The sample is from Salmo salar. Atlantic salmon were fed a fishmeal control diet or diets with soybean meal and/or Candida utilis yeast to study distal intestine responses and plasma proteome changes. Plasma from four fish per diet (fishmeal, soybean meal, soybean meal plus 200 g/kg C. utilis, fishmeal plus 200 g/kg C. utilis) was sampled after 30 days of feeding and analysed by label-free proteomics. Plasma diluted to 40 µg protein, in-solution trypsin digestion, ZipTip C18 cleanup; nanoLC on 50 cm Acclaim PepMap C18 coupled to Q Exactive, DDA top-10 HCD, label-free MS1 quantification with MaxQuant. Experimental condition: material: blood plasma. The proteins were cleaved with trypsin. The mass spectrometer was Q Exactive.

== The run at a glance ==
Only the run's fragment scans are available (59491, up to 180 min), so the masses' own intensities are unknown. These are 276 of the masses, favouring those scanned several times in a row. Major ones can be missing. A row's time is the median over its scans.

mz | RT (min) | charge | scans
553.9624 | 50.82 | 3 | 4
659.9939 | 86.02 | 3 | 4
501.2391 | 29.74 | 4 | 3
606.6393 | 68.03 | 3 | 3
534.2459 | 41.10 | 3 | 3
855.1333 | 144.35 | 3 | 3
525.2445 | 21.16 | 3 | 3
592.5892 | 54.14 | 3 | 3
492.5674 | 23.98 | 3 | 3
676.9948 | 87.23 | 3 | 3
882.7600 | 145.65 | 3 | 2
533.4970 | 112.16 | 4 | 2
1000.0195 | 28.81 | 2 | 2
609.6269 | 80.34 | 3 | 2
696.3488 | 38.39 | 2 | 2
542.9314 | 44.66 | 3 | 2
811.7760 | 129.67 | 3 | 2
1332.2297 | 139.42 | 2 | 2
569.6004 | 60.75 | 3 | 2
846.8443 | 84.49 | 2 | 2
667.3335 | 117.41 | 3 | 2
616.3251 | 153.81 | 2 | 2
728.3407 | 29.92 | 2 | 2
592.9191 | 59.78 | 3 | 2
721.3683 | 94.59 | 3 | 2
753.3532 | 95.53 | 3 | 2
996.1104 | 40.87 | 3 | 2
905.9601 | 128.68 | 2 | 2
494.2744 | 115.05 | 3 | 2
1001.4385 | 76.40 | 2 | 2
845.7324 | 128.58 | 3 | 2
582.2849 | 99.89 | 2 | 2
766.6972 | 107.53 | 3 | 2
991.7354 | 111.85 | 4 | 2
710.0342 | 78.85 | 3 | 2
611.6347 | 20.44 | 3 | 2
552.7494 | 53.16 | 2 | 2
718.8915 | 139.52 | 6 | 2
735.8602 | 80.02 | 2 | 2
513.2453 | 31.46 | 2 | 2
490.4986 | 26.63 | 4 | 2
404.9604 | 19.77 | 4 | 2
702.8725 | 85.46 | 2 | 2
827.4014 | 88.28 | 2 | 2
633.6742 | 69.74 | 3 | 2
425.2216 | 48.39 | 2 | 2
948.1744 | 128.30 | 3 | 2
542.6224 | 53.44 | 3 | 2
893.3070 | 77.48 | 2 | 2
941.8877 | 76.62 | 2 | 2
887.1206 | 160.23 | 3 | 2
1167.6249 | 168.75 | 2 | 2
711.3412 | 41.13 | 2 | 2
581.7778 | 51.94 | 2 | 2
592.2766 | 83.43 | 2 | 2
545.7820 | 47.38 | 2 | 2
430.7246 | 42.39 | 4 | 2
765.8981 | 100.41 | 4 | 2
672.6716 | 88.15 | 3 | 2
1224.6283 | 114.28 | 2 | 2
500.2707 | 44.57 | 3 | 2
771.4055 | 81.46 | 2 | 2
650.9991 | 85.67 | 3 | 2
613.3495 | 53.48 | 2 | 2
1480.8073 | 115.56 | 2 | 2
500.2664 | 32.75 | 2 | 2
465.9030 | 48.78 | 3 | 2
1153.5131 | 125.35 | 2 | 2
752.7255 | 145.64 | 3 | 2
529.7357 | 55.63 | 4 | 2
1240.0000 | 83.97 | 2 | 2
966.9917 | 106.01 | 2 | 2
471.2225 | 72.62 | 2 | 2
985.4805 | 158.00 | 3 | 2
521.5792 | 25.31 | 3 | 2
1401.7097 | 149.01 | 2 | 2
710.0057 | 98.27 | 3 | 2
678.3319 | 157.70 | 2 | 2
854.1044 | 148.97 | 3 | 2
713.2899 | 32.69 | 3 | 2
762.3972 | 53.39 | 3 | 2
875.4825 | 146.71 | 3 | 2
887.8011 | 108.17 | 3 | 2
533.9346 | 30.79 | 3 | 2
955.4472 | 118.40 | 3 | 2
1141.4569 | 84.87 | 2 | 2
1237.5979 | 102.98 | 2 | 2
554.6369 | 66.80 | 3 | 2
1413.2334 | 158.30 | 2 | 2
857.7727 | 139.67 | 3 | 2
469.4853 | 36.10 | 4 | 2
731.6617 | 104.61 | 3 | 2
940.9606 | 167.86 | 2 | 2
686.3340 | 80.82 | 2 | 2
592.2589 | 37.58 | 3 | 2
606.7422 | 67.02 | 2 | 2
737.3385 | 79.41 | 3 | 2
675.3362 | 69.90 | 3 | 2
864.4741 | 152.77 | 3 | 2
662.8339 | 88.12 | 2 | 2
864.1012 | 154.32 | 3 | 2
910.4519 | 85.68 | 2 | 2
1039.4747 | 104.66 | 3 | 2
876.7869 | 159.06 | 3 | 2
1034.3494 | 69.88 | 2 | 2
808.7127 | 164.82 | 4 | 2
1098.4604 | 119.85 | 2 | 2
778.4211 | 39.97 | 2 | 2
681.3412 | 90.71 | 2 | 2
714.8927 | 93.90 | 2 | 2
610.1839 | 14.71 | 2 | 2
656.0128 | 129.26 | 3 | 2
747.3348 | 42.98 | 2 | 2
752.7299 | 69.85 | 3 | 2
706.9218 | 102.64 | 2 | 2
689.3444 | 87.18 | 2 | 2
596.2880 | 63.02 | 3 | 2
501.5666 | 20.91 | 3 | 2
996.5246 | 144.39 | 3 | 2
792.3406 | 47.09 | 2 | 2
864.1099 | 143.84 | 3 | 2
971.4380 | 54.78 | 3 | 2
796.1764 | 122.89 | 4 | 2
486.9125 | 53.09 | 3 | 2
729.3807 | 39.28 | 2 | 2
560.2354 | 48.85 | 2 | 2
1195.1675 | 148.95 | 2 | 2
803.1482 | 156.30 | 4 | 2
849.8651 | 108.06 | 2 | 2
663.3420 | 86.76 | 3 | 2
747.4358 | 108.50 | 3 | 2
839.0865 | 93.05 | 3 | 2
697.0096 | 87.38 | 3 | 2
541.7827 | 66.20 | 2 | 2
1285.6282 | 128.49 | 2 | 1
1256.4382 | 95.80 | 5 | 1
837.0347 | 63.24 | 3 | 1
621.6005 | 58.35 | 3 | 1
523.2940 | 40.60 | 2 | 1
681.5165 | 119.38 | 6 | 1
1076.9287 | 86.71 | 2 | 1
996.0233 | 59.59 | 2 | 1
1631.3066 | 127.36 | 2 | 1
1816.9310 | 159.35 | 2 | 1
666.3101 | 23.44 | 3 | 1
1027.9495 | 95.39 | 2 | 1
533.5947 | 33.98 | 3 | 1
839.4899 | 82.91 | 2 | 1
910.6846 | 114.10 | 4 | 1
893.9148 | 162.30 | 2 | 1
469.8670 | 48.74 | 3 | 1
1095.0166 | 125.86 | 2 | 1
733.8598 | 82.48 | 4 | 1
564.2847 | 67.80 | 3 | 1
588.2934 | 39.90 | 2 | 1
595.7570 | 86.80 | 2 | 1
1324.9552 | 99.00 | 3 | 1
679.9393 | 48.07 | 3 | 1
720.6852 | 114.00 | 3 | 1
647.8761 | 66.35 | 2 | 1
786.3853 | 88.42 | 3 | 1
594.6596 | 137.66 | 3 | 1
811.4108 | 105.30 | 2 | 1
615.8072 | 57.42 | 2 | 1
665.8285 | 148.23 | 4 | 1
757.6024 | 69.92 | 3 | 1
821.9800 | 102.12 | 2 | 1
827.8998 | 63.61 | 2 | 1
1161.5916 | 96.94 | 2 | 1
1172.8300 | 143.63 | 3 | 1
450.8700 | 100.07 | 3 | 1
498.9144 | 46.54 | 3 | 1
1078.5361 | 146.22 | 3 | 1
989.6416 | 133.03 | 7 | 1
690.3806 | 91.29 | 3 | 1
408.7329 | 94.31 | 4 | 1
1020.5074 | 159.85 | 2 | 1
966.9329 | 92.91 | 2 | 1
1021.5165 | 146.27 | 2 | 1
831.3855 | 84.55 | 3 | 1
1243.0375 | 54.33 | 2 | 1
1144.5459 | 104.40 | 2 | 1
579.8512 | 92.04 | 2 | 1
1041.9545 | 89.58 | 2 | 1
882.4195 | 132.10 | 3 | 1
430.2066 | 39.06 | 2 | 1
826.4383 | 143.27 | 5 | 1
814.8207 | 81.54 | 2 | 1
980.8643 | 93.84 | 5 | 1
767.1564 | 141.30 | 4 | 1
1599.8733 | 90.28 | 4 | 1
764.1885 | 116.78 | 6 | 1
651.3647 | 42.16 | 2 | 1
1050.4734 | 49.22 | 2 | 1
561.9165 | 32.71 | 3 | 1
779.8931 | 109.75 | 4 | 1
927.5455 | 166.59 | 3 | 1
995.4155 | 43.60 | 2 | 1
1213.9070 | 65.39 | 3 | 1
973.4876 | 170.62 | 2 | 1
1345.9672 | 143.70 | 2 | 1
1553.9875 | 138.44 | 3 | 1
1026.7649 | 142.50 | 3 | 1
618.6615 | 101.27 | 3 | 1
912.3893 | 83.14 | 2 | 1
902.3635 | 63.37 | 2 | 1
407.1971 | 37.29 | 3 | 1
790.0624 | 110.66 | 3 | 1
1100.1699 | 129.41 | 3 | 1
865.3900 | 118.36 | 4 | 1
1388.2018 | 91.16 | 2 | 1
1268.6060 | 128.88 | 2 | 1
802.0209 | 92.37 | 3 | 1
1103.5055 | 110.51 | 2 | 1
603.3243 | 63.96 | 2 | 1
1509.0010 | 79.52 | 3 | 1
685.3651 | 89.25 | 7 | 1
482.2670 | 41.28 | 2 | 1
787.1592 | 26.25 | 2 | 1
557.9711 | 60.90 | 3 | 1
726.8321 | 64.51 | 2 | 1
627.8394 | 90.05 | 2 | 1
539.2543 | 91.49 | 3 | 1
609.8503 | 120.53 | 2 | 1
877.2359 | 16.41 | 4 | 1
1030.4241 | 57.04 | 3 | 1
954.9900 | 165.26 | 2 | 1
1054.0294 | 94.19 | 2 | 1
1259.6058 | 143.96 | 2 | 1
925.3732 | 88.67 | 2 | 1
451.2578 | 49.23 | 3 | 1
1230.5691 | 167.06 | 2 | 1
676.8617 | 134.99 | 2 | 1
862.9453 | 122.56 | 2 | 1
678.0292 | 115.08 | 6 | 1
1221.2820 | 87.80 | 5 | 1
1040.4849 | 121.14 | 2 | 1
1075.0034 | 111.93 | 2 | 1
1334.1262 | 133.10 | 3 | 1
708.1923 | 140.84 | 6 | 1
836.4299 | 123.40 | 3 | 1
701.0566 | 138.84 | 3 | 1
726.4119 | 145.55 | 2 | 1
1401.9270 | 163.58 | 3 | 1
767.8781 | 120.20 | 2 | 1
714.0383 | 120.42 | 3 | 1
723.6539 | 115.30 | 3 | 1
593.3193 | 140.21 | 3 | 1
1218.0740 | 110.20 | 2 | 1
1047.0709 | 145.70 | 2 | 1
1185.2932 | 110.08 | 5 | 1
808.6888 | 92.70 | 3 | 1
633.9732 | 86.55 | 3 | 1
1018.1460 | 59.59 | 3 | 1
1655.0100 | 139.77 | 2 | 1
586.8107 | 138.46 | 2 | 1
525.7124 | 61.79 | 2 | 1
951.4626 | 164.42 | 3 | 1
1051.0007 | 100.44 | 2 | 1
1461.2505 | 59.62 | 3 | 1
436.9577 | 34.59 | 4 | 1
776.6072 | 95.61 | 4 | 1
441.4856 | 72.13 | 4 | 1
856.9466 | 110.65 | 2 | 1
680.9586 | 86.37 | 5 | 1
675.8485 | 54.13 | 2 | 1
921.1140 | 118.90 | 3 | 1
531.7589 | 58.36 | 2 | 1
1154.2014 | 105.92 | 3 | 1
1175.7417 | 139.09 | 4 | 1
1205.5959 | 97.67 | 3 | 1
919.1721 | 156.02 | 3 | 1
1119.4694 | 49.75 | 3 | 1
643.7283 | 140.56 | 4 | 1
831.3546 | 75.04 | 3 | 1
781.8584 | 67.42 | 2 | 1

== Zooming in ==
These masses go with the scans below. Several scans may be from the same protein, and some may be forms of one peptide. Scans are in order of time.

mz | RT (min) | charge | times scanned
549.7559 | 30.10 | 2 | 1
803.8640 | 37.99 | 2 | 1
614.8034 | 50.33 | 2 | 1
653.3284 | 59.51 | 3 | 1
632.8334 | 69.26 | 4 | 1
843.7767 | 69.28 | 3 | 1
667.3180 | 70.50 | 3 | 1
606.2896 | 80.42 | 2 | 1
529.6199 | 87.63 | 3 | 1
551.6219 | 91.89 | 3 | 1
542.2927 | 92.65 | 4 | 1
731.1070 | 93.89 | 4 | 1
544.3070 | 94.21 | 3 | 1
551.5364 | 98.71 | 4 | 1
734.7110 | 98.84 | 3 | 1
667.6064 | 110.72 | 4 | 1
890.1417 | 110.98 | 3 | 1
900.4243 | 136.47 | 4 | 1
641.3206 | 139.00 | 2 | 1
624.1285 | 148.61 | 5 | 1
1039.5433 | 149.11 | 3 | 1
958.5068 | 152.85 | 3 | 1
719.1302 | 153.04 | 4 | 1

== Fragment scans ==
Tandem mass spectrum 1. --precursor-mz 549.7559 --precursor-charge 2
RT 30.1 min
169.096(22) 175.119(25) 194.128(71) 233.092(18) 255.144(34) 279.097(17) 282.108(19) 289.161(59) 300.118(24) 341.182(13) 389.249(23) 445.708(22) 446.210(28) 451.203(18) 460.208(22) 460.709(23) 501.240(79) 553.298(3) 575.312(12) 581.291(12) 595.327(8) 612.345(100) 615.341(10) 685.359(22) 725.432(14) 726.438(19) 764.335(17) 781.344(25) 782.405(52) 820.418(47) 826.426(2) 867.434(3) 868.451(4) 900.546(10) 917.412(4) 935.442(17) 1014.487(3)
Fragment annotation: {"y1": 175.119, "b2": 279.097, "y3": 389.249, "y5": 575.312, "y8": 820.418, "y9": 935.442}
Best hit: YDSGTADTIR
Confidence: high
Other possibilities: none

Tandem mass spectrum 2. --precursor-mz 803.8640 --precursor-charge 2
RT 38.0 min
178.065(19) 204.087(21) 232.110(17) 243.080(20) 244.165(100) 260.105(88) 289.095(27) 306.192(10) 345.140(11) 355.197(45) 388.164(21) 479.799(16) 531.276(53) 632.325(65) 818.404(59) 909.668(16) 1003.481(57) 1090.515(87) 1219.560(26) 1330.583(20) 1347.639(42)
Fragment annotation: {"a2": 232.110, "y2": 244.165, "b2": 260.105, "C(cam)Q internal": 289.095, "QES internal": 345.140, "y3-H2O": 355.197, "b3": 388.164, "y5": 531.276, "y6": 632.325, "y7": 818.404, "y9": 1003.481, "y10": 1090.515, "y11": 1219.560, "y12-NH3": 1330.583}
Best hit: VC(cam)QESGQWTGTEPK
Confidence: high
Other possibilities: none

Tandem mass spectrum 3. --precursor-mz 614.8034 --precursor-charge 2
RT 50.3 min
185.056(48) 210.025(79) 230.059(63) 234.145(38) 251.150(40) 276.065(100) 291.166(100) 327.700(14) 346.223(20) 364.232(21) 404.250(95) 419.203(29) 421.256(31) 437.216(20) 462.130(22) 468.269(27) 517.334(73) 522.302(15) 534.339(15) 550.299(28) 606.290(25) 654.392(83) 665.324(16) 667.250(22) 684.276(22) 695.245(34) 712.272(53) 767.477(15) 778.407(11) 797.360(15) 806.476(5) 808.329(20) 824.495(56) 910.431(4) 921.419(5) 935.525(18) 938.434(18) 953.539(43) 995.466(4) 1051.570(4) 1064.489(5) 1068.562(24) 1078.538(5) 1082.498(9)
Fragment annotation: {"y2": 234.145, "LH internal": 251.150, "b2": 276.065, "y3": 291.166, "y6(2+)": 327.700, "LHL internal": 364.232, "y4": 404.250, "GLHL internal": 421.256, "EGLH internal": 437.216, "b4": 462.130, "y9-H2O(2+)": 468.269, "y5": 517.334, "precursor-NH3(2+)": 606.290, "y6": 654.392, "a6": 684.276, "b6": 712.272, "y7": 767.477, "y8": 824.495, "y9-H2O": 935.525, "b8": 938.434, "y9": 953.539, "b9": 995.466, "b10-H2O": 1064.489, "y10": 1068.562, "b10": 1082.498}
Best hit: C(cam)DEGLHLLGSK
Confidence: high
Other possibilities: none

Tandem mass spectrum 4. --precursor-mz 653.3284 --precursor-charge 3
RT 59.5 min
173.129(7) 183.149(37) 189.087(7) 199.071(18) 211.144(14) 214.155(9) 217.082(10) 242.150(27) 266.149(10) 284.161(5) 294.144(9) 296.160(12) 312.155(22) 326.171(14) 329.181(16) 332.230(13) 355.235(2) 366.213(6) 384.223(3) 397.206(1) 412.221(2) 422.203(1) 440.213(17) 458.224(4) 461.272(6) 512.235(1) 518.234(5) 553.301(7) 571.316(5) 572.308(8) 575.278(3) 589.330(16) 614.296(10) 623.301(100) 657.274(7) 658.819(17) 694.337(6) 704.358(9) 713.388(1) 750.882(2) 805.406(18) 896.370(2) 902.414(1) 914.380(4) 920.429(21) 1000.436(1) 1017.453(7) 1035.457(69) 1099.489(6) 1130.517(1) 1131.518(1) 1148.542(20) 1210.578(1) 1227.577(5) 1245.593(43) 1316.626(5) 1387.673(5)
Fragment annotation: {"PI-CO internal": 183.149, "a2": 189.087, "b2-H2O": 199.071, "PI internal": 211.144, "LQ-CO internal": 214.155, "b2": 217.082, "LQ internal": 242.150, "b3-H2O": 312.155, "PID internal": 326.171, "SLQ internal": 329.181, "y3": 332.230, "LQL internal": 355.235, "QLAA internal": 384.223, "APID internal": 397.206, "b4-H2O": 440.213, "b4": 458.224, "y4": 461.272, "y9(2+)": 518.234, "b5-H2O": 553.301, "y5-NH3": 572.308, "y5": 589.330, "y11-H2O(2+)": 614.296, "y11(2+)": 623.301, "PIDDTD internal": 657.274, "y12(2+)": 658.819, "y13(2+)": 694.337, "y6": 704.358, "b7": 713.388, "y14(2+)": 750.882, "y7": 805.406, "y8-H2O": 902.414, "y8": 920.429, "y9-H2O": 1017.453, "y9": 1035.457, "y10-NH3": 1131.518, "y10": 1148.542, "y11-H2O": 1227.577, "y11": 1245.593, "y12": 1316.626, "y13": 1387.673}
Best hit: ESLQLAAPIDDTDQEGKK
Confidence: high
Other possibilities: none

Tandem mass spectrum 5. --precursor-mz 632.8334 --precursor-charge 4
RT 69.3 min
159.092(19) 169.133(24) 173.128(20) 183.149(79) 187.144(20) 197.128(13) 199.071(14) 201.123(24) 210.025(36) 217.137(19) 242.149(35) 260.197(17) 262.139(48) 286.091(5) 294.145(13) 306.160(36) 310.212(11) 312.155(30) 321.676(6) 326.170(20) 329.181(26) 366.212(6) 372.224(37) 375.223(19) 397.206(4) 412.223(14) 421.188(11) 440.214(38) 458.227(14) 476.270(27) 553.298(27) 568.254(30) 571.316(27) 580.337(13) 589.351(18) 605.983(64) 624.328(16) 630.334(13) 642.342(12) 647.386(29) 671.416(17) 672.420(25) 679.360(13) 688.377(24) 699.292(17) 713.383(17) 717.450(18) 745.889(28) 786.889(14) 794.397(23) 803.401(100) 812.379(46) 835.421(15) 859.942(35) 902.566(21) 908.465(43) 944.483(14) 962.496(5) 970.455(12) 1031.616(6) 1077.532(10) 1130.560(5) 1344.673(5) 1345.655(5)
Compared with scan 4, the neutral mass is about 570.34 Da heavier. Recurring here: scan 4's b4 and b7. Shifted by that mass, divided by the ion's charge: that scan's y3 to 902.566 (y8 here), y4 to 1031.616 (y9 here), y9(2+) to 803.401 (y14(2+) here), y11(2+) to 908.465 (y16(2+) here).
Fragment annotation: {"SL-CO internal": 173.128, "b2-H2O": 199.071, "SL internal": 201.123, "LQ internal": 242.149, "y2": 262.139, "b3-H2O": 312.155, "PID internal": 326.170, "SLQ internal": 329.181, "y3": 375.223, "APID internal": 397.206, "b4-H2O": 440.214, "b4": 458.227, "y4": 476.270, "b5-H2O": 553.298, "y10(2+)": 580.337, "y5": 589.351, "y16(3+)": 605.983, "b6-H2O": 624.328, "b6": 642.342, "y12(2+)": 688.377, "b7": 713.383, "y6": 717.450, "y13(2+)": 745.889, "y14-H2O(2+)": 794.397, "y14(2+)": 803.401, "y15(2+)": 859.942, "y8": 902.566, "y16(2+)": 908.465, "y9": 1031.616}
Best hit: ESLQLAAPIDDTDQEGKKITIDK
Confidence: high
Other possibilities: none

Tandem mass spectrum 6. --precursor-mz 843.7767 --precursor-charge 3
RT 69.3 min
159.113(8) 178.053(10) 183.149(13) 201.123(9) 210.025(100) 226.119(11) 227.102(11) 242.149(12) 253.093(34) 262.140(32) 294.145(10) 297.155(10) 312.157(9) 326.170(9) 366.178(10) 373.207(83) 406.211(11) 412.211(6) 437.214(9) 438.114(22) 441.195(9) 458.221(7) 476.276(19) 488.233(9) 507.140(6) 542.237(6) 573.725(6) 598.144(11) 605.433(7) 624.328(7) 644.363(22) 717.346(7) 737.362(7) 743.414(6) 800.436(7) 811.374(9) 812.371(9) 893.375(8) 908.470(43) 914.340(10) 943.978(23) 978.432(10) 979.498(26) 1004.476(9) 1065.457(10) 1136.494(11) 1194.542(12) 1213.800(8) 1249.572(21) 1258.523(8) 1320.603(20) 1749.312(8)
Fragment annotation: {"y2": 262.140, "b3-H2O": 312.157, "PID internal": 326.170, "b4-NH3": 441.195, "b4": 458.221, "y4": 476.276, "b6-H2O": 624.328, "y13-NH3(2+)": 737.362, "y16(2+)": 908.470, "y17(2+)": 943.978, "y18(2+)": 979.498}
Best hit: ESLQLAAPIDDTDQEGKKITIDK selected as M+1
Confidence: fairly high
Other possibilities: none

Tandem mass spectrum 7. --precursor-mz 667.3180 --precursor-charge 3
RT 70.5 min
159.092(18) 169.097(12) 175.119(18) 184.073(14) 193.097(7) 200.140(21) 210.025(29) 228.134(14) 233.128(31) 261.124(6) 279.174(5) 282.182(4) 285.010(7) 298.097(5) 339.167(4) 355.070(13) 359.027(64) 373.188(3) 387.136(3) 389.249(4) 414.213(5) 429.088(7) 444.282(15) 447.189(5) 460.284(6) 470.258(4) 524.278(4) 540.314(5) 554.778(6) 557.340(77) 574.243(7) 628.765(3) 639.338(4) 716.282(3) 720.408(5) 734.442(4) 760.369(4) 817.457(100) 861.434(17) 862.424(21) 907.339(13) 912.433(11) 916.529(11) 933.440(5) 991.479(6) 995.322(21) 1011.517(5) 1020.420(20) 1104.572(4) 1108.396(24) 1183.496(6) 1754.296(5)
Fragment annotation: {"y1": 175.119, "y5(2+)": 279.174, "PAL internal": 282.182, "C(cam)PE internal": 387.136, "y3": 389.249, "b3": 414.213, "PEGY internal": 447.189, "y4": 460.284, "y5-NH3": 540.314, "y5": 557.340, "b4": 574.243, "y6": 720.408, "y7": 817.457, "b8": 1020.420, "b9": 1183.496}
Best hit: IYHC(cam)PEGYYPYPALTR
Confidence: high
Other possibilities: none

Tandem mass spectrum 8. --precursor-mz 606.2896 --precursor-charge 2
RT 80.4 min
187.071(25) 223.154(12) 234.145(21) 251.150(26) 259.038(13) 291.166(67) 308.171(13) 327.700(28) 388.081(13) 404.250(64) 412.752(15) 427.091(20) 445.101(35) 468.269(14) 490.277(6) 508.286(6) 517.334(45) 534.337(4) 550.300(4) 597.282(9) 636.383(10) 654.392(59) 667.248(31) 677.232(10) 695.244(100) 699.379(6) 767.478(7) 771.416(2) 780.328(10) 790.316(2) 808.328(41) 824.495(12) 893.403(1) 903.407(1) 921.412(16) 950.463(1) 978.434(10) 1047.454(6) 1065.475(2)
Against scan 3, the neutral mass is about 17.03 Da lighter. Shared peaks include scan 3's y2, y3, y4, y5, y6, y6(2+), y7 and y8. Moved by the same mass: scan 3's b2 to 259.038, b4 to 445.101, b6 to 695.244, b8 to 921.412, b9 to 978.434.
Fragment annotation: {"EG internal": 187.071, "LH-CO internal": 223.154, "y2": 234.145, "LH internal": 251.150, "b2": 259.038, "y3": 291.166, "GLH internal": 308.171, "y6(2+)": 327.700, "b3": 388.081, "y4": 404.250, "y8(2+)": 412.752, "b4-H2O": 427.091, "b4": 445.101, "y9-H2O(2+)": 468.269, "y5": 517.334, "precursor-H2O(2+)": 597.282, "y6-H2O": 636.383, "y6": 654.392, "a6": 667.248, "b6-H2O": 677.232, "b6": 695.244, "y7": 767.478, "b7-H2O": 790.316, "b7": 808.328, "y8": 824.495, "b8-H2O": 903.407, "b8": 921.412, "b9": 978.434, "b10-H2O": 1047.454, "b10": 1065.475}
Best hit: C(pyrocam)DEGLHLLGSK
Confidence: medium
Other possibilities: none

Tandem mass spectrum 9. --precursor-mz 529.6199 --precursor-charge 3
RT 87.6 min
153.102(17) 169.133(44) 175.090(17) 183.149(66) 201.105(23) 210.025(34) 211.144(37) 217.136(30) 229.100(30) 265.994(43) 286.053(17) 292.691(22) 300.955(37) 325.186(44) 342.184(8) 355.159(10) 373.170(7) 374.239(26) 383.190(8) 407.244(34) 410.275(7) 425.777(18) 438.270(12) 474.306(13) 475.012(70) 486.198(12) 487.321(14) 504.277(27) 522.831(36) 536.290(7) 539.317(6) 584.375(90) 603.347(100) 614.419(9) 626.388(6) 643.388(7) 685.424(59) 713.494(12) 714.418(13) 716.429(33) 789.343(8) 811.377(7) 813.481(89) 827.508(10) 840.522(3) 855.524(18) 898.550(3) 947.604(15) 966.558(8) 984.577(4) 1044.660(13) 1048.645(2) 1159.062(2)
Fragment annotation: {"a2": 175.090, "y5(2+)": 292.691, "PLN internal": 325.186, "AATE internal": 373.170, "y3": 374.239, "PLNL internal": 438.270, "b5-H2O": 486.198, "y4": 487.321, "y5": 584.375, "y6": 685.424, "b8": 789.343, "y8": 855.524, "y9-H2O": 966.558, "y9": 984.577}
Best hit: MAATEVEGITPLNLK
Confidence: high
Other possibilities: none

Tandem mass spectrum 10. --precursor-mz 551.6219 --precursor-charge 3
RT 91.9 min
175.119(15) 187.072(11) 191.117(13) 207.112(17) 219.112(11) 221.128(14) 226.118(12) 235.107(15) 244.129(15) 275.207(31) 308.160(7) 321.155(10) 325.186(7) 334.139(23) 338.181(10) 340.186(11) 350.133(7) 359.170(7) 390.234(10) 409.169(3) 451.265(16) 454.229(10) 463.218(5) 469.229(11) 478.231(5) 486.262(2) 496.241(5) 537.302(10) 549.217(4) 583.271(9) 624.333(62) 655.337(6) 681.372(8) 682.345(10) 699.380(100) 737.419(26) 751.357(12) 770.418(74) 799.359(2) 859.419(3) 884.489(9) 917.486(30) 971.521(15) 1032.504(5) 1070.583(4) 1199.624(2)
Fragment annotation: {"y2": 275.207, "b3-NH3": 308.160, "b3": 325.186, "PLE internal": 340.186, "SFD internal": 350.133, "y3": 390.234, "b4": 454.229, "EVSF internal": 463.218, "PLEE internal": 469.229, "SFDK internal": 478.231, "y8(2+)": 486.262, "y4": 537.302, "b5": 583.271, "y5": 624.333, "b6": 682.345, "y6": 737.419, "b7-H2O": 751.357, "y7": 884.489, "y8": 971.521, "y9": 1070.583, "y10": 1199.624}
Best hit: NPLEEVSFISFDKK
Confidence: high
Other possibilities: none

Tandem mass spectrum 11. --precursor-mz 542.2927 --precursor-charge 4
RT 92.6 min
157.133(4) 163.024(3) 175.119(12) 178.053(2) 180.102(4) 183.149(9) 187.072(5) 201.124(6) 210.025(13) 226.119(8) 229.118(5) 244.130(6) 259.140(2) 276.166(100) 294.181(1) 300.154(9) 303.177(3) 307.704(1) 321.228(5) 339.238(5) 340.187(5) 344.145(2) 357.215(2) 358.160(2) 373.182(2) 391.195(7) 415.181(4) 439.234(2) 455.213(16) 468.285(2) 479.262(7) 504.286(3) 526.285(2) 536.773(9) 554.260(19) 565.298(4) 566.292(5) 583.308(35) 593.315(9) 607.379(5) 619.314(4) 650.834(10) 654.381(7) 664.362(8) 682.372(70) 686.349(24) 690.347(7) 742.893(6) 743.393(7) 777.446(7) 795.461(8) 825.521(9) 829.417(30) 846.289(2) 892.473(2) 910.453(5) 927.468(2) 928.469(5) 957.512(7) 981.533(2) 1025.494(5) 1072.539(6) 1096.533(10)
Fragment annotation: {"y1": 175.119, "AD internal": 187.072, "DL-CO internal": 201.124, "DL internal": 229.118, "DK internal": 244.130, "y2-NH3": 259.140, "y2": 276.166, "LAD internal": 300.154, "b3-H2O": 321.228, "b3": 339.238, "PLE internal": 340.187, "EDV internal": 344.145, "LDK internal": 357.215, "LED internal": 358.160, "y3-H2O": 373.182, "y3": 391.195, "ADLD internal": 415.181, "FKY internal": 439.234, "PLED internal": 455.213, "b4": 468.285, "y7(2+)": 479.262, "y8(2+)": 536.773, "y4": 554.260, "b5-H2O": 565.298, "b5": 583.308, "y9(2+)": 593.315, "y10(2+)": 650.834, "a6": 654.381, "b6-H2O": 664.362, "b6": 682.372, "y11(2+)": 686.349, "b13(2+)": 742.893, "b13(2+) isotope": 743.393, "b7-H2O": 777.446, "b7": 795.461, "y6": 829.417, "y7": 957.512, "b9": 981.533, "y8": 1072.539}
Best hit: KPLEDVLADLDKFKYDTR
Confidence: high
Other possibilities: none

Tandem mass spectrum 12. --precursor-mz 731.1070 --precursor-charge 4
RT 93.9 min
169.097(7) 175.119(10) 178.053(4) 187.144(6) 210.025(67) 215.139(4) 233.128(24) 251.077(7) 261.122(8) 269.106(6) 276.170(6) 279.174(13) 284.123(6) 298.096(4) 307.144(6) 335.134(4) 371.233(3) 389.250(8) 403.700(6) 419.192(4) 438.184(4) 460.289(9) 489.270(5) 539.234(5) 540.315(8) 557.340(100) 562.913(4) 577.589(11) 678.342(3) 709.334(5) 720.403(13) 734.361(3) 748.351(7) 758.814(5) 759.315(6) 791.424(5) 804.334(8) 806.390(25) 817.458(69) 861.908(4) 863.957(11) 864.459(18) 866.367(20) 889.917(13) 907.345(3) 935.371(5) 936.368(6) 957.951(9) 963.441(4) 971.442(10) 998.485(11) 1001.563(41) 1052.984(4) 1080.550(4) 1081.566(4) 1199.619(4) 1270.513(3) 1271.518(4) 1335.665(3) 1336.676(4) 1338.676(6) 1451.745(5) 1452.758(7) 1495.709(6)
Compared with scan 7, this peptide measures about 921.47 Da heavier. The peaks in common include that scan's y1, y3, y4, y5, y5(2+), y6 and y7. Shifted by that mass: that scan's b3 to 1335.665 (b11 here), b4 to 1495.709 (b12 here).
Fragment annotation: {"PA internal": 169.097, "y1": 175.119, "LT-CO internal": 187.144, "LT internal": 215.139, "YP-CO internal": 233.128, "YP internal": 261.122, "y2": 276.170, "y5(2+)": 279.174, "PEG internal": 284.123, "HC(cam) internal": 298.096, "b3": 371.233, "y3": 389.250, "y4": 460.289, "y5-NH3": 540.315, "y5": 557.340, "b6": 678.342, "y6": 720.403, "b12(2+)": 748.351, "b7": 791.424, "y7": 817.458, "b15(2+)": 889.917, "b16(2+)": 971.442, "b17(2+)": 1052.984, "b11": 1335.665, "b11 isotope": 1336.676, "b12": 1495.709}
Best hit: KLEYGSIMIYHC(cam)PEGYYPYPALTR
Confidence: high
Other possibilities: none

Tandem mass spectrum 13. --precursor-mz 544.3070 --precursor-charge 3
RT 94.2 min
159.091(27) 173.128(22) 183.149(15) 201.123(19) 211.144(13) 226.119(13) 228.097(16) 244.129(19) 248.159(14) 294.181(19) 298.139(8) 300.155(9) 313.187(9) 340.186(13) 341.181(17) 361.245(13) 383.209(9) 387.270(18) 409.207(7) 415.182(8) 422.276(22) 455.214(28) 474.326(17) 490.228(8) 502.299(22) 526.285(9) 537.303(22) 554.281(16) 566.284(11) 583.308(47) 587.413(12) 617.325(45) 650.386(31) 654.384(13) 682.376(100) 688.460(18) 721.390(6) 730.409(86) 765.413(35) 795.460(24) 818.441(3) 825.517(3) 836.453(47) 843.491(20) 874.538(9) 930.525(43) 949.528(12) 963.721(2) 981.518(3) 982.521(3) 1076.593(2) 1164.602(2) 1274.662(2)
Relative to scan 11, this peptide measures about 535.24 Da lighter. Recurring here: scan 11's b5, b6, b7 and b9. Shifted by that mass, divided by the ion's charge: scan 11's y6 to 294.181 (y2 here), y7 to 422.276 (y3 here), y8 to 537.303 (y4 here), y10(2+) to 383.209 (y6(2+) here).
Fragment annotation: {"y2": 294.181, "LAD internal": 300.155, "PLE internal": 340.186, "y6(2+)": 383.209, "ADLD internal": 415.182, "y3": 422.276, "PLED internal": 455.214, "y4": 537.303, "PLEDV internal": 554.281, "b5-NH3": 566.284, "b5": 583.308, "y5": 650.386, "a6": 654.384, "b6": 682.376, "y6": 765.413, "b7": 795.460, "y7-H2O": 818.441, "y7": 836.453, "y8": 949.528, "b9": 981.518, "b9 isotope": 982.521, "b10-H2O": 1076.593, "y11-H2O": 1274.662}
Best hit: KPLEDVLADLDKFK
Confidence: high
Other possibilities: none

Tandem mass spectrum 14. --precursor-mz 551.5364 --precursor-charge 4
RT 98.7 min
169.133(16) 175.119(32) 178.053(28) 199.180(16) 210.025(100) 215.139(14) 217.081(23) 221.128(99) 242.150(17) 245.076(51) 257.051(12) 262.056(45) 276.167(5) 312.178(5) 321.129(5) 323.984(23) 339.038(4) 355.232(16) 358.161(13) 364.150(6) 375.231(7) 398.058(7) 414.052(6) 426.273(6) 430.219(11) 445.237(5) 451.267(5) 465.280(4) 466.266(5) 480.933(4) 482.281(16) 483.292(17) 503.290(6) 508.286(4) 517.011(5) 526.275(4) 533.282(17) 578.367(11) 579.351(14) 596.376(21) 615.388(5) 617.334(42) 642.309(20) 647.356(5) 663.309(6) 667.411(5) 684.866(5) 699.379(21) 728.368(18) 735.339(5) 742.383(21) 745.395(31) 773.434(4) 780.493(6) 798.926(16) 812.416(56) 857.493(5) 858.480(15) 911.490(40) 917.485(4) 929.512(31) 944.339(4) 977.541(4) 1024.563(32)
Fragment annotation: {"y1": 175.119, "a2": 221.128, "y2": 312.178, "DEI internal": 358.161, "b3": 364.150, "y4": 482.281, "y5": 642.309, "y12(2+)": 684.866, "y13(2+)": 742.383, "y14(2+)": 798.926, "y7": 812.416, "y8": 911.490, "y9": 1024.563}
Best hit: TFDEIIDESKIVGLC(cam)GLHR selected as M+1
Confidence: high
Other possibilities: none

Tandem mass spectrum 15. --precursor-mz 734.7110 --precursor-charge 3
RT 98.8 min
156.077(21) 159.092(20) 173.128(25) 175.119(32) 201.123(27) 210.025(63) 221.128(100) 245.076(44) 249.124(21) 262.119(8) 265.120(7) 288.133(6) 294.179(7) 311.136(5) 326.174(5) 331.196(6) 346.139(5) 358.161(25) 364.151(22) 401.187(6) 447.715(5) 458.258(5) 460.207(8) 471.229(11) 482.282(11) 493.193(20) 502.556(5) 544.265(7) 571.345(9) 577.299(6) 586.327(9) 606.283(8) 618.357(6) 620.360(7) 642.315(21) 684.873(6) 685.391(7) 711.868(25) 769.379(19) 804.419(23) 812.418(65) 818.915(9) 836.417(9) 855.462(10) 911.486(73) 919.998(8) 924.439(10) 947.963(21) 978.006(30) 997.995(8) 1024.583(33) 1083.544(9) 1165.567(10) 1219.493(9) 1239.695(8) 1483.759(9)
Fragment annotation: {"y1": 175.119, "a2": 221.128, "DE internal": 245.076, "b2": 249.124, "b3-H2O": 346.139, "DEI internal": 358.161, "b3": 364.151, "ESKI internal": 458.258, "DESK internal": 460.207, "y4": 482.282, "b4": 493.193, "b5": 606.283, "y11(2+)": 620.360, "y5": 642.315, "y12(2+)": 684.873, "y7": 812.418, "y15(2+)": 855.462, "y8": 911.486, "y16(2+)": 919.998, "y9": 1024.583, "y11": 1239.695, "y13": 1483.759}
Best hit: TFDEIIDESKIVGLC(cam)GLHR
Confidence: high
Other possibilities: none

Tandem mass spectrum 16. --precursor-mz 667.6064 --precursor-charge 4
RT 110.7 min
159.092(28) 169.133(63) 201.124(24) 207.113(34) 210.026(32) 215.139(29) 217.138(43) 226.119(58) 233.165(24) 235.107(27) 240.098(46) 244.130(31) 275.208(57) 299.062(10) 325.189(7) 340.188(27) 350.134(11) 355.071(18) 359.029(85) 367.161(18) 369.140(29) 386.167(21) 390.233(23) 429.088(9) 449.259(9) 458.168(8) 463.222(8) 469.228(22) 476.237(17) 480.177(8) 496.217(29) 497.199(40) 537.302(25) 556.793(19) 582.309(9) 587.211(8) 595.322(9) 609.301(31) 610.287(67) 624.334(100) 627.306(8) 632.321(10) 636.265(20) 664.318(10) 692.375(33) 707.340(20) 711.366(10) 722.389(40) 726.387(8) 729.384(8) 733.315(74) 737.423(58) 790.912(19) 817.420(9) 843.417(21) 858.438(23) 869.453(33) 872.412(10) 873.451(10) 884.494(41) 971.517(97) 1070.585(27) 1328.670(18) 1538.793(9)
Against scan 10, this peptide measures about 1014.55 Da heavier. Shared peaks include that scan's y2, y3, y4, y5, y6, y7, y8 and y9.
Fragment annotation: {"IS internal": 201.124, "SF-CO internal": 207.113, "SF internal": 235.107, "b2-NH3": 240.098, "DK internal": 244.130, "y2": 275.208, "NPL internal": 325.189, "PLE internal": 340.188, "SFD internal": 350.134, "b3-NH3": 369.140, "b3": 386.167, "y3": 390.233, "PLEE internal": 469.228, "b4-H2O": 496.217, "b4-NH3": 497.199, "y4": 537.302, "b9-NH3(2+)": 556.793, "b5-H2O": 609.301, "b5-NH3": 610.287, "y5": 624.334, "b5": 627.306, "b6-H2O": 722.389, "b12-NH3(2+)": 726.387, "y6": 737.423, "b7-H2O": 869.453, "y7": 884.494, "y8": 971.517, "y9": 1070.585, "y11": 1328.670, "y13": 1538.793}
Best hit: QQEQILFKNPLEEVSFISFDKK
Confidence: high
Other possibilities: none

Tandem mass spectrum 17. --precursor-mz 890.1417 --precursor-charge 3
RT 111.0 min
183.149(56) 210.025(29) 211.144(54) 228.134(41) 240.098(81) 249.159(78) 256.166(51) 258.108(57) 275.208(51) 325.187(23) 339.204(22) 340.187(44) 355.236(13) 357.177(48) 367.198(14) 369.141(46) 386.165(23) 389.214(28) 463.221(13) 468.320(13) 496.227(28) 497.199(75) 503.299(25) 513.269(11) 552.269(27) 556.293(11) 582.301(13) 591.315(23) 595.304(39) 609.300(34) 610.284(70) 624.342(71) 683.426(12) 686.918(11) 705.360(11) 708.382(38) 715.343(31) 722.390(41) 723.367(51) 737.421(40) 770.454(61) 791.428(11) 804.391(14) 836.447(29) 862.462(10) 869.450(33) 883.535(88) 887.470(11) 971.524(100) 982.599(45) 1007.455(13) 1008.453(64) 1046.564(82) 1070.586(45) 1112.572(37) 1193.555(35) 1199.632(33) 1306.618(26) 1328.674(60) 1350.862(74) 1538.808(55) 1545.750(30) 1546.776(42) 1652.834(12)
Fragment annotation: {"PL-CO internal": 183.149, "PL internal": 211.144, "b2-NH3": 240.098, "QE internal": 258.108, "y2": 275.208, "NPL internal": 325.187, "PLE internal": 340.187, "QIL internal": 355.236, "b3-NH3": 369.141, "b3": 386.165, "EVSF internal": 463.221, "b4-NH3": 497.199, "LFKN internal": 503.299, "b9-H2O(2+)": 556.293, "y10-H2O(2+)": 591.315, "b5-H2O": 609.300, "b5-NH3": 610.284, "y5": 624.342, "b6-H2O": 722.390, "b6-NH3": 723.367, "y6": 737.421, "b7-H2O": 869.450, "b7": 887.470, "y8": 971.524, "y9": 1070.586, "b9-NH3": 1112.572, "y10": 1199.632, "y11": 1328.674, "y13": 1538.808, "y14": 1652.834}
Best hit: QQEQILFKNPLEEVSFISFDKK selected as M+1
Confidence: high
Other possibilities: none

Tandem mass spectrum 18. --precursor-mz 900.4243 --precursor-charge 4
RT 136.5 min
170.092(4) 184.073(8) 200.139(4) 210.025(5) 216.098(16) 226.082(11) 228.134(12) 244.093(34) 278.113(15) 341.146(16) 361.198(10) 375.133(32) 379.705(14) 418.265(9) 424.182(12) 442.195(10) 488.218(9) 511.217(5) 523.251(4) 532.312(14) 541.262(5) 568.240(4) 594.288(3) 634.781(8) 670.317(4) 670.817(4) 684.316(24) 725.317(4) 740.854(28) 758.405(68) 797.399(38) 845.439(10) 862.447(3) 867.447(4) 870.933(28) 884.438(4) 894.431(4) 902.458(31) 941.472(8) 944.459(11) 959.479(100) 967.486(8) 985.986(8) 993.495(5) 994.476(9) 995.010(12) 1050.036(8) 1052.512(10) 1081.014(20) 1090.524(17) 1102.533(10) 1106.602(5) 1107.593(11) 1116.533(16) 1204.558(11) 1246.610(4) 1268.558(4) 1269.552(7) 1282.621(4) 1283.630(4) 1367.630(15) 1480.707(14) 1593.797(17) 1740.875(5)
Fragment annotation: {"y2-H2O": 200.139, "a2": 216.098, "b2-H2O": 226.082, "b2": 244.093, "YN internal": 278.113, "PEN internal": 341.146, "b3": 375.133, "y7(2+)": 379.705, "y4": 418.265, "PENT internal": 442.195, "b4": 488.218, "FFTD internal": 511.217, "y5": 532.312, "PENTV internal": 541.262, "b10(2+)": 634.781, "b11(2+)": 684.316, "b12(2+)": 740.854, "y7": 758.405, "b13(2+)": 797.399, "y8": 845.439, "b14(2+)": 870.933, "y9-H2O": 884.438, "y9": 902.458, "y10-H2O": 941.472, "b15(2+)": 944.459, "y10": 959.479, "b16-H2O(2+)": 985.986, "b17(2+)": 1052.512, "b18(2+)": 1081.014, "y11": 1090.524, "b19(2+)": 1116.533, "y12": 1204.558, "b10": 1268.558, "b11": 1367.630, "b12": 1480.707, "b13": 1593.797, "b14": 1740.875}
Best hit: NEMLFMEVHHVLIFFTDGAYNMGGSPENTVAK
Confidence: high
Other possibilities: none

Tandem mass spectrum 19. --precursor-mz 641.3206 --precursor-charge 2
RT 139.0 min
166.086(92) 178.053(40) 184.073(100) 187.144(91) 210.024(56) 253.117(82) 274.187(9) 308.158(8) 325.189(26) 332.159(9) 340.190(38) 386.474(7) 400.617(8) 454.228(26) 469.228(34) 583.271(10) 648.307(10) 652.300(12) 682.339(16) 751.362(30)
Compared with scan 10, the neutral mass is about 371.22 Da lighter. Shared peaks include scan 10's b3, b4, b5 and b6. Shifted by that mass: scan 10's y4 to 166.086 (y1 here), y5 to 253.117 (y2 here).
Fragment annotation: {"y1": 166.086, "y2": 253.117, "b3-NH3": 308.158, "b3": 325.189, "b4": 454.228, "PLEE internal": 469.228, "b5": 583.271, "b6": 682.339, "b7-H2O": 751.362}
Best hit: NPLEEVSFISF
Confidence: high
Other possibilities: none

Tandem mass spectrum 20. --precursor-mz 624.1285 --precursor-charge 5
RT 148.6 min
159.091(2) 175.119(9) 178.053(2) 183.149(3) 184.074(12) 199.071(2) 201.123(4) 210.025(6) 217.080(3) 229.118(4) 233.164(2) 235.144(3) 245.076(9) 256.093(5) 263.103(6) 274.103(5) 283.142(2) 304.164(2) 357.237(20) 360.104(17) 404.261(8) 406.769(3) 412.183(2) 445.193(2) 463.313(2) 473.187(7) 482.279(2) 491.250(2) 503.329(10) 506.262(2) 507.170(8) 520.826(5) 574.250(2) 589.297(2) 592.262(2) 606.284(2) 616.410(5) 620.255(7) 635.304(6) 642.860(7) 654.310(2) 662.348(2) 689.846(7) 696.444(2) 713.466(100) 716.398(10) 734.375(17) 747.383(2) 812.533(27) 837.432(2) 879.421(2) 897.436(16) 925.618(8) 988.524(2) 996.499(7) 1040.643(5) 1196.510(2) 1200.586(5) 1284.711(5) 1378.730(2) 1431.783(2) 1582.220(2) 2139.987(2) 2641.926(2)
Fragment annotation: {"y1": 175.119, "SE-H2O internal": 199.071, "VT internal": 201.123, "SE internal": 217.080, "LD internal": 229.118, "DE internal": 245.076, "GSE-H2O internal": 256.093, "FD internal": 263.103, "GSE internal": 274.103, "VFG internal": 304.164, "y6(2+)": 357.237, "DED internal": 360.104, "y3": 404.261, "y7(2+)": 406.769, "y8(2+)": 463.313, "DEDI internal": 473.187, "YLDV internal": 491.250, "y4": 503.329, "FDED internal": 507.170, "y9(2+)": 520.826, "y5": 616.410, "b5": 635.304, "y11(2+)": 642.860, "y6-NH3": 696.444, "y6": 713.466, "y12(2+)": 716.398, "b6": 734.375, "y7": 812.533, "b7-H2O": 879.421, "b7": 897.436, "y8": 925.618, "b8": 996.499, "y9": 1040.643, "b10": 1200.586, "y11": 1284.711, "y12": 1431.783}
Best hit: DKYLDVYVFGVGSEIFDEDIVPLVTKR
Confidence: high
Other possibilities: none

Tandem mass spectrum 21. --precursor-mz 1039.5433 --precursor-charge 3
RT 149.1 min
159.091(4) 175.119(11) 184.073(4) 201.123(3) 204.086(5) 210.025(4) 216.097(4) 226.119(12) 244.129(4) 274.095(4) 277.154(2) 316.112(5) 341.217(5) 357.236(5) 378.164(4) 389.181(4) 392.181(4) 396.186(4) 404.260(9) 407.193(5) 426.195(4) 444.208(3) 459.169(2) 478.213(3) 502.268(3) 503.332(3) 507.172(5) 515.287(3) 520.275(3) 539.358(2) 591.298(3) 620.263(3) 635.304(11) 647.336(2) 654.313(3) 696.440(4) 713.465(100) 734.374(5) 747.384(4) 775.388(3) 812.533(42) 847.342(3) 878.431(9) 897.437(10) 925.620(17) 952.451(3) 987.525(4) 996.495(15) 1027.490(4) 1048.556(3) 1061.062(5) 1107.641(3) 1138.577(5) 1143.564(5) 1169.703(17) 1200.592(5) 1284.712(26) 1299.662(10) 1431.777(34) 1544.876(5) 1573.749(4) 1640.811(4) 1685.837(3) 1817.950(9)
Same neutral mass as scan 20, at another charge. The peaks in common include that scan's y3, y4, y6, y6(2+), y7, y8, y11 and y12.
Fragment annotation: {"y1": 175.119, "VT internal": 201.123, "b2-H2O": 226.119, "b2": 244.129, "YL internal": 277.154, "y6(2+)": 357.236, "DVY internal": 378.164, "b3-H2O": 389.181, "YLD internal": 392.181, "y3": 404.260, "b3": 407.193, "b4-H2O": 502.268, "y4": 503.332, "FDED internal": 507.172, "b4": 520.275, "b5": 635.304, "y6-NH3": 696.440, "y6": 713.465, "b6": 734.374, "y7": 812.533, "b7": 897.437, "y8": 925.620, "y18(2+)": 987.525, "b8": 996.495, "y19(2+)": 1061.062, "b9": 1143.564, "y10": 1169.703, "b10": 1200.592, "y11": 1284.712, "b11": 1299.662, "y12": 1431.777, "y13": 1544.876, "b15": 1685.837, "y16": 1817.950}
Best hit: DKYLDVYVFGVGSEIFDEDIVPLVTKR
Confidence: high
Other possibilities: none

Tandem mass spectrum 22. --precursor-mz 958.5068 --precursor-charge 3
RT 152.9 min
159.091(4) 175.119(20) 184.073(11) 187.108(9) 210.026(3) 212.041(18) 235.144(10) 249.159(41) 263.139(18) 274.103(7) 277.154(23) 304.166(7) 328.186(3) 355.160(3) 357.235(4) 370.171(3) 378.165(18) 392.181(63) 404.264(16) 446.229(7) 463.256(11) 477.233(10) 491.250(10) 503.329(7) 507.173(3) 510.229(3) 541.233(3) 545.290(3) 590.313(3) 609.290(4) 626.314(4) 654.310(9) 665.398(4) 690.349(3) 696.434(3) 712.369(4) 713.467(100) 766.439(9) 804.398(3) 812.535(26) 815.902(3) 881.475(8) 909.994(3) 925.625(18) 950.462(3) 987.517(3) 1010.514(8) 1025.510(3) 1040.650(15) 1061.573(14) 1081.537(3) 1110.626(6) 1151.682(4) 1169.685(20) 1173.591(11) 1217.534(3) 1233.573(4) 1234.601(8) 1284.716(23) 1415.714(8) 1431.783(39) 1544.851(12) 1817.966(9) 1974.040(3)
Relative to scan 20, the neutral mass is about 243.11 Da lighter. The peaks in common include that scan's y4, y6, y6(2+), y7, y8, y9, y11 and y12.
Fragment annotation: {"y1": 175.119, "VY-CO internal": 235.144, "a2": 249.159, "VY internal": 263.139, "GSE internal": 274.103, "b2": 277.154, "VFG internal": 304.166, "LDV internal": 328.186, "y6(2+)": 357.235, "DVY internal": 378.165, "b3": 392.181, "y3": 404.264, "a4": 463.256, "DVYV internal": 477.233, "b4": 491.250, "y4": 503.329, "FDED internal": 507.173, "a5": 626.314, "b5": 654.310, "y6-NH3": 696.434, "y6": 713.467, "y7": 812.535, "y8": 925.625, "y9": 1040.650, "y10-H2O": 1151.682, "y10": 1169.685, "y11": 1284.716, "y12": 1431.783, "y13": 1544.851, "y16": 1817.966, "y18": 1974.040}
Best hit: YLDVYVFGVGSEIFDEDIVPLVTKR
Confidence: high
Other possibilities: none

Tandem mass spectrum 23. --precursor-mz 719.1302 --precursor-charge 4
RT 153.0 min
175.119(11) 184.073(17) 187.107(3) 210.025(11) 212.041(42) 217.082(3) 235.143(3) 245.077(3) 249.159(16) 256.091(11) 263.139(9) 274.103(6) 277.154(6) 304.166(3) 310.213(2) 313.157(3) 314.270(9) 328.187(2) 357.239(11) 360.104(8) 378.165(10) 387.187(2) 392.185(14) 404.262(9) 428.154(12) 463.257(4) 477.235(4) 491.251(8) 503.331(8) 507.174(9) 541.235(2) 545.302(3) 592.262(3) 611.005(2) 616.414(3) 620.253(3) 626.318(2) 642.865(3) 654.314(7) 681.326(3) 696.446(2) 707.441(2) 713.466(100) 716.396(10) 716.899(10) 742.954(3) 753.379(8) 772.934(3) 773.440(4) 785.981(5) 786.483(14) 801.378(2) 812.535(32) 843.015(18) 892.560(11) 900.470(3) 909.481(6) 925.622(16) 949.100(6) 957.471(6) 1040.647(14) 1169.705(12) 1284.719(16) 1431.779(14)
Same neutral mass as scan 22, in a different charge state and at about the same time. Shared peaks include scan 22's y4, y6, y6(2+), y7, y8, y9, y11 and y12.
Fragment annotation: {"y1": 175.119, "SE internal": 217.082, "VY-CO internal": 235.143, "DE internal": 245.077, "a2": 249.159, "GSE-H2O internal": 256.091, "VY internal": 263.139, "GSE internal": 274.103, "b2": 277.154, "VFG internal": 304.166, "IVP internal": 310.213, "LDV internal": 328.187, "y6(2+)": 357.239, "DED internal": 360.104, "DVY internal": 378.165, "GSEI internal": 387.187, "b3": 392.185, "y3": 404.262, "a4": 463.257, "DVYV internal": 477.235, "b4": 491.251, "y4": 503.331, "FDED internal": 507.174, "y5": 616.414, "a5": 626.318, "y11(2+)": 642.865, "b5": 654.314, "y6-NH3": 696.446, "y6": 713.466, "y12(2+)": 716.396, "y12(2+) isotope": 716.899, "b6": 753.379, "y13(2+)": 772.934, "y13(2+) isotope": 773.440, "y7": 812.535, "y16(2+)": 909.481, "y8": 925.622, "b8": 957.471, "y9": 1040.647, "y11": 1284.719, "y12": 1431.779}
Best hit: YLDVYVFGVGSEIFDEDIVPLVTKR
Confidence: high
Other possibilities: none

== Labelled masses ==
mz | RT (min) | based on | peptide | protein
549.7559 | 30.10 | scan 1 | YDSGTADTIR | C3/C5 convertase (A0A1S3L2E5)
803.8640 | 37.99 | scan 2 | VC(cam)QESGQWTGTEPK | C3/C5 convertase (A0A1S3L2E5)
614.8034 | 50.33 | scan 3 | C(cam)DEGLHLLGSK | C3/C5 convertase (A0A1S3L2E5)
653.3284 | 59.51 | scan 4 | ESLQLAAPIDDTDQEGKK | C3/C5 convertase (A0A1S3L2E5)
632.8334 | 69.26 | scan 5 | ESLQLAAPIDDTDQEGKKITIDK | C3/C5 convertase (A0A1S3L2E5)
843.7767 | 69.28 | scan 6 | ESLQLAAPIDDTDQEGKKITIDK selected as M+1 | C3/C5 convertase (A0A1S3L2E5)
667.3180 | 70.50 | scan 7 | IYHC(cam)PEGYYPYPALTR | C3/C5 convertase (A0A1S3L2E5)
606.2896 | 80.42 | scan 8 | C(pyrocam)DEGLHLLGSK (uncertain) | C3/C5 convertase (A0A1S3L2E5), if the peptide is right
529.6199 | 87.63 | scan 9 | MAATEVEGITPLNLK | C3/C5 convertase (A0A1S3L2E5)
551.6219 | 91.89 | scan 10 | NPLEEVSFISFDKK | C3/C5 convertase (A0A1S3L2E5)
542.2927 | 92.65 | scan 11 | KPLEDVLADLDKFKYDTR | C3/C5 convertase (A0A1S3L2E5)
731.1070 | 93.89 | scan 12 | KLEYGSIMIYHC(cam)PEGYYPYPALTR | C3/C5 convertase (A0A1S3L2E5)
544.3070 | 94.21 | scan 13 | KPLEDVLADLDKFK | C3/C5 convertase (A0A1S3L2E5)
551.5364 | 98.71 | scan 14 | TFDEIIDESKIVGLC(cam)GLHR selected as M+1 | C3/C5 convertase (A0A1S3L2E5)
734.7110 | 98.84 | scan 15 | TFDEIIDESKIVGLC(cam)GLHR | C3/C5 convertase (A0A1S3L2E5)
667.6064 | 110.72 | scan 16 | QQEQILFKNPLEEVSFISFDKK | C3/C5 convertase (A0A1S3L2E5)
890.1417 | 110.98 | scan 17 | QQEQILFKNPLEEVSFISFDKK selected as M+1 | C3/C5 convertase (A0A1S3L2E5)
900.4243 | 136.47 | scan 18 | NEMLFMEVHHVLIFFTDGAYNMGGSPENTVAK | C3/C5 convertase (A0A1S3L2E5)
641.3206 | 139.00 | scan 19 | NPLEEVSFISF | C3/C5 convertase (A0A1S3L2E5)
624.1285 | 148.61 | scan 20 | DKYLDVYVFGVGSEIFDEDIVPLVTKR | C3/C5 convertase (A0A1S3L2E5)
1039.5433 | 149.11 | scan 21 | DKYLDVYVFGVGSEIFDEDIVPLVTKR | C3/C5 convertase (A0A1S3L2E5)
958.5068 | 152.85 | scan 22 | YLDVYVFGVGSEIFDEDIVPLVTKR | C3/C5 convertase (A0A1S3L2E5)
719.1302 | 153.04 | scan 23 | YLDVYVFGVGSEIFDEDIVPLVTKR | C3/C5 convertase (A0A1S3L2E5)

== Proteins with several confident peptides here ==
- Scans 1, 2, 3, 4, 5, 6, 7, 9, 10, 11, 12, 13, 14, 15, 16, 17, 18, 19, 20, 21, 22 and 23: 17 peptides of C3/C5 convertase (LOC106563698, A0A1S3L2E5). These scans cover residues 47-70, 186-196, 199-212, 235-257, 325-342, 367-398, 412-438, 456-474, 476-485, 613-634 and 658-672 of its 773 residues. Scan 8 may belong here too.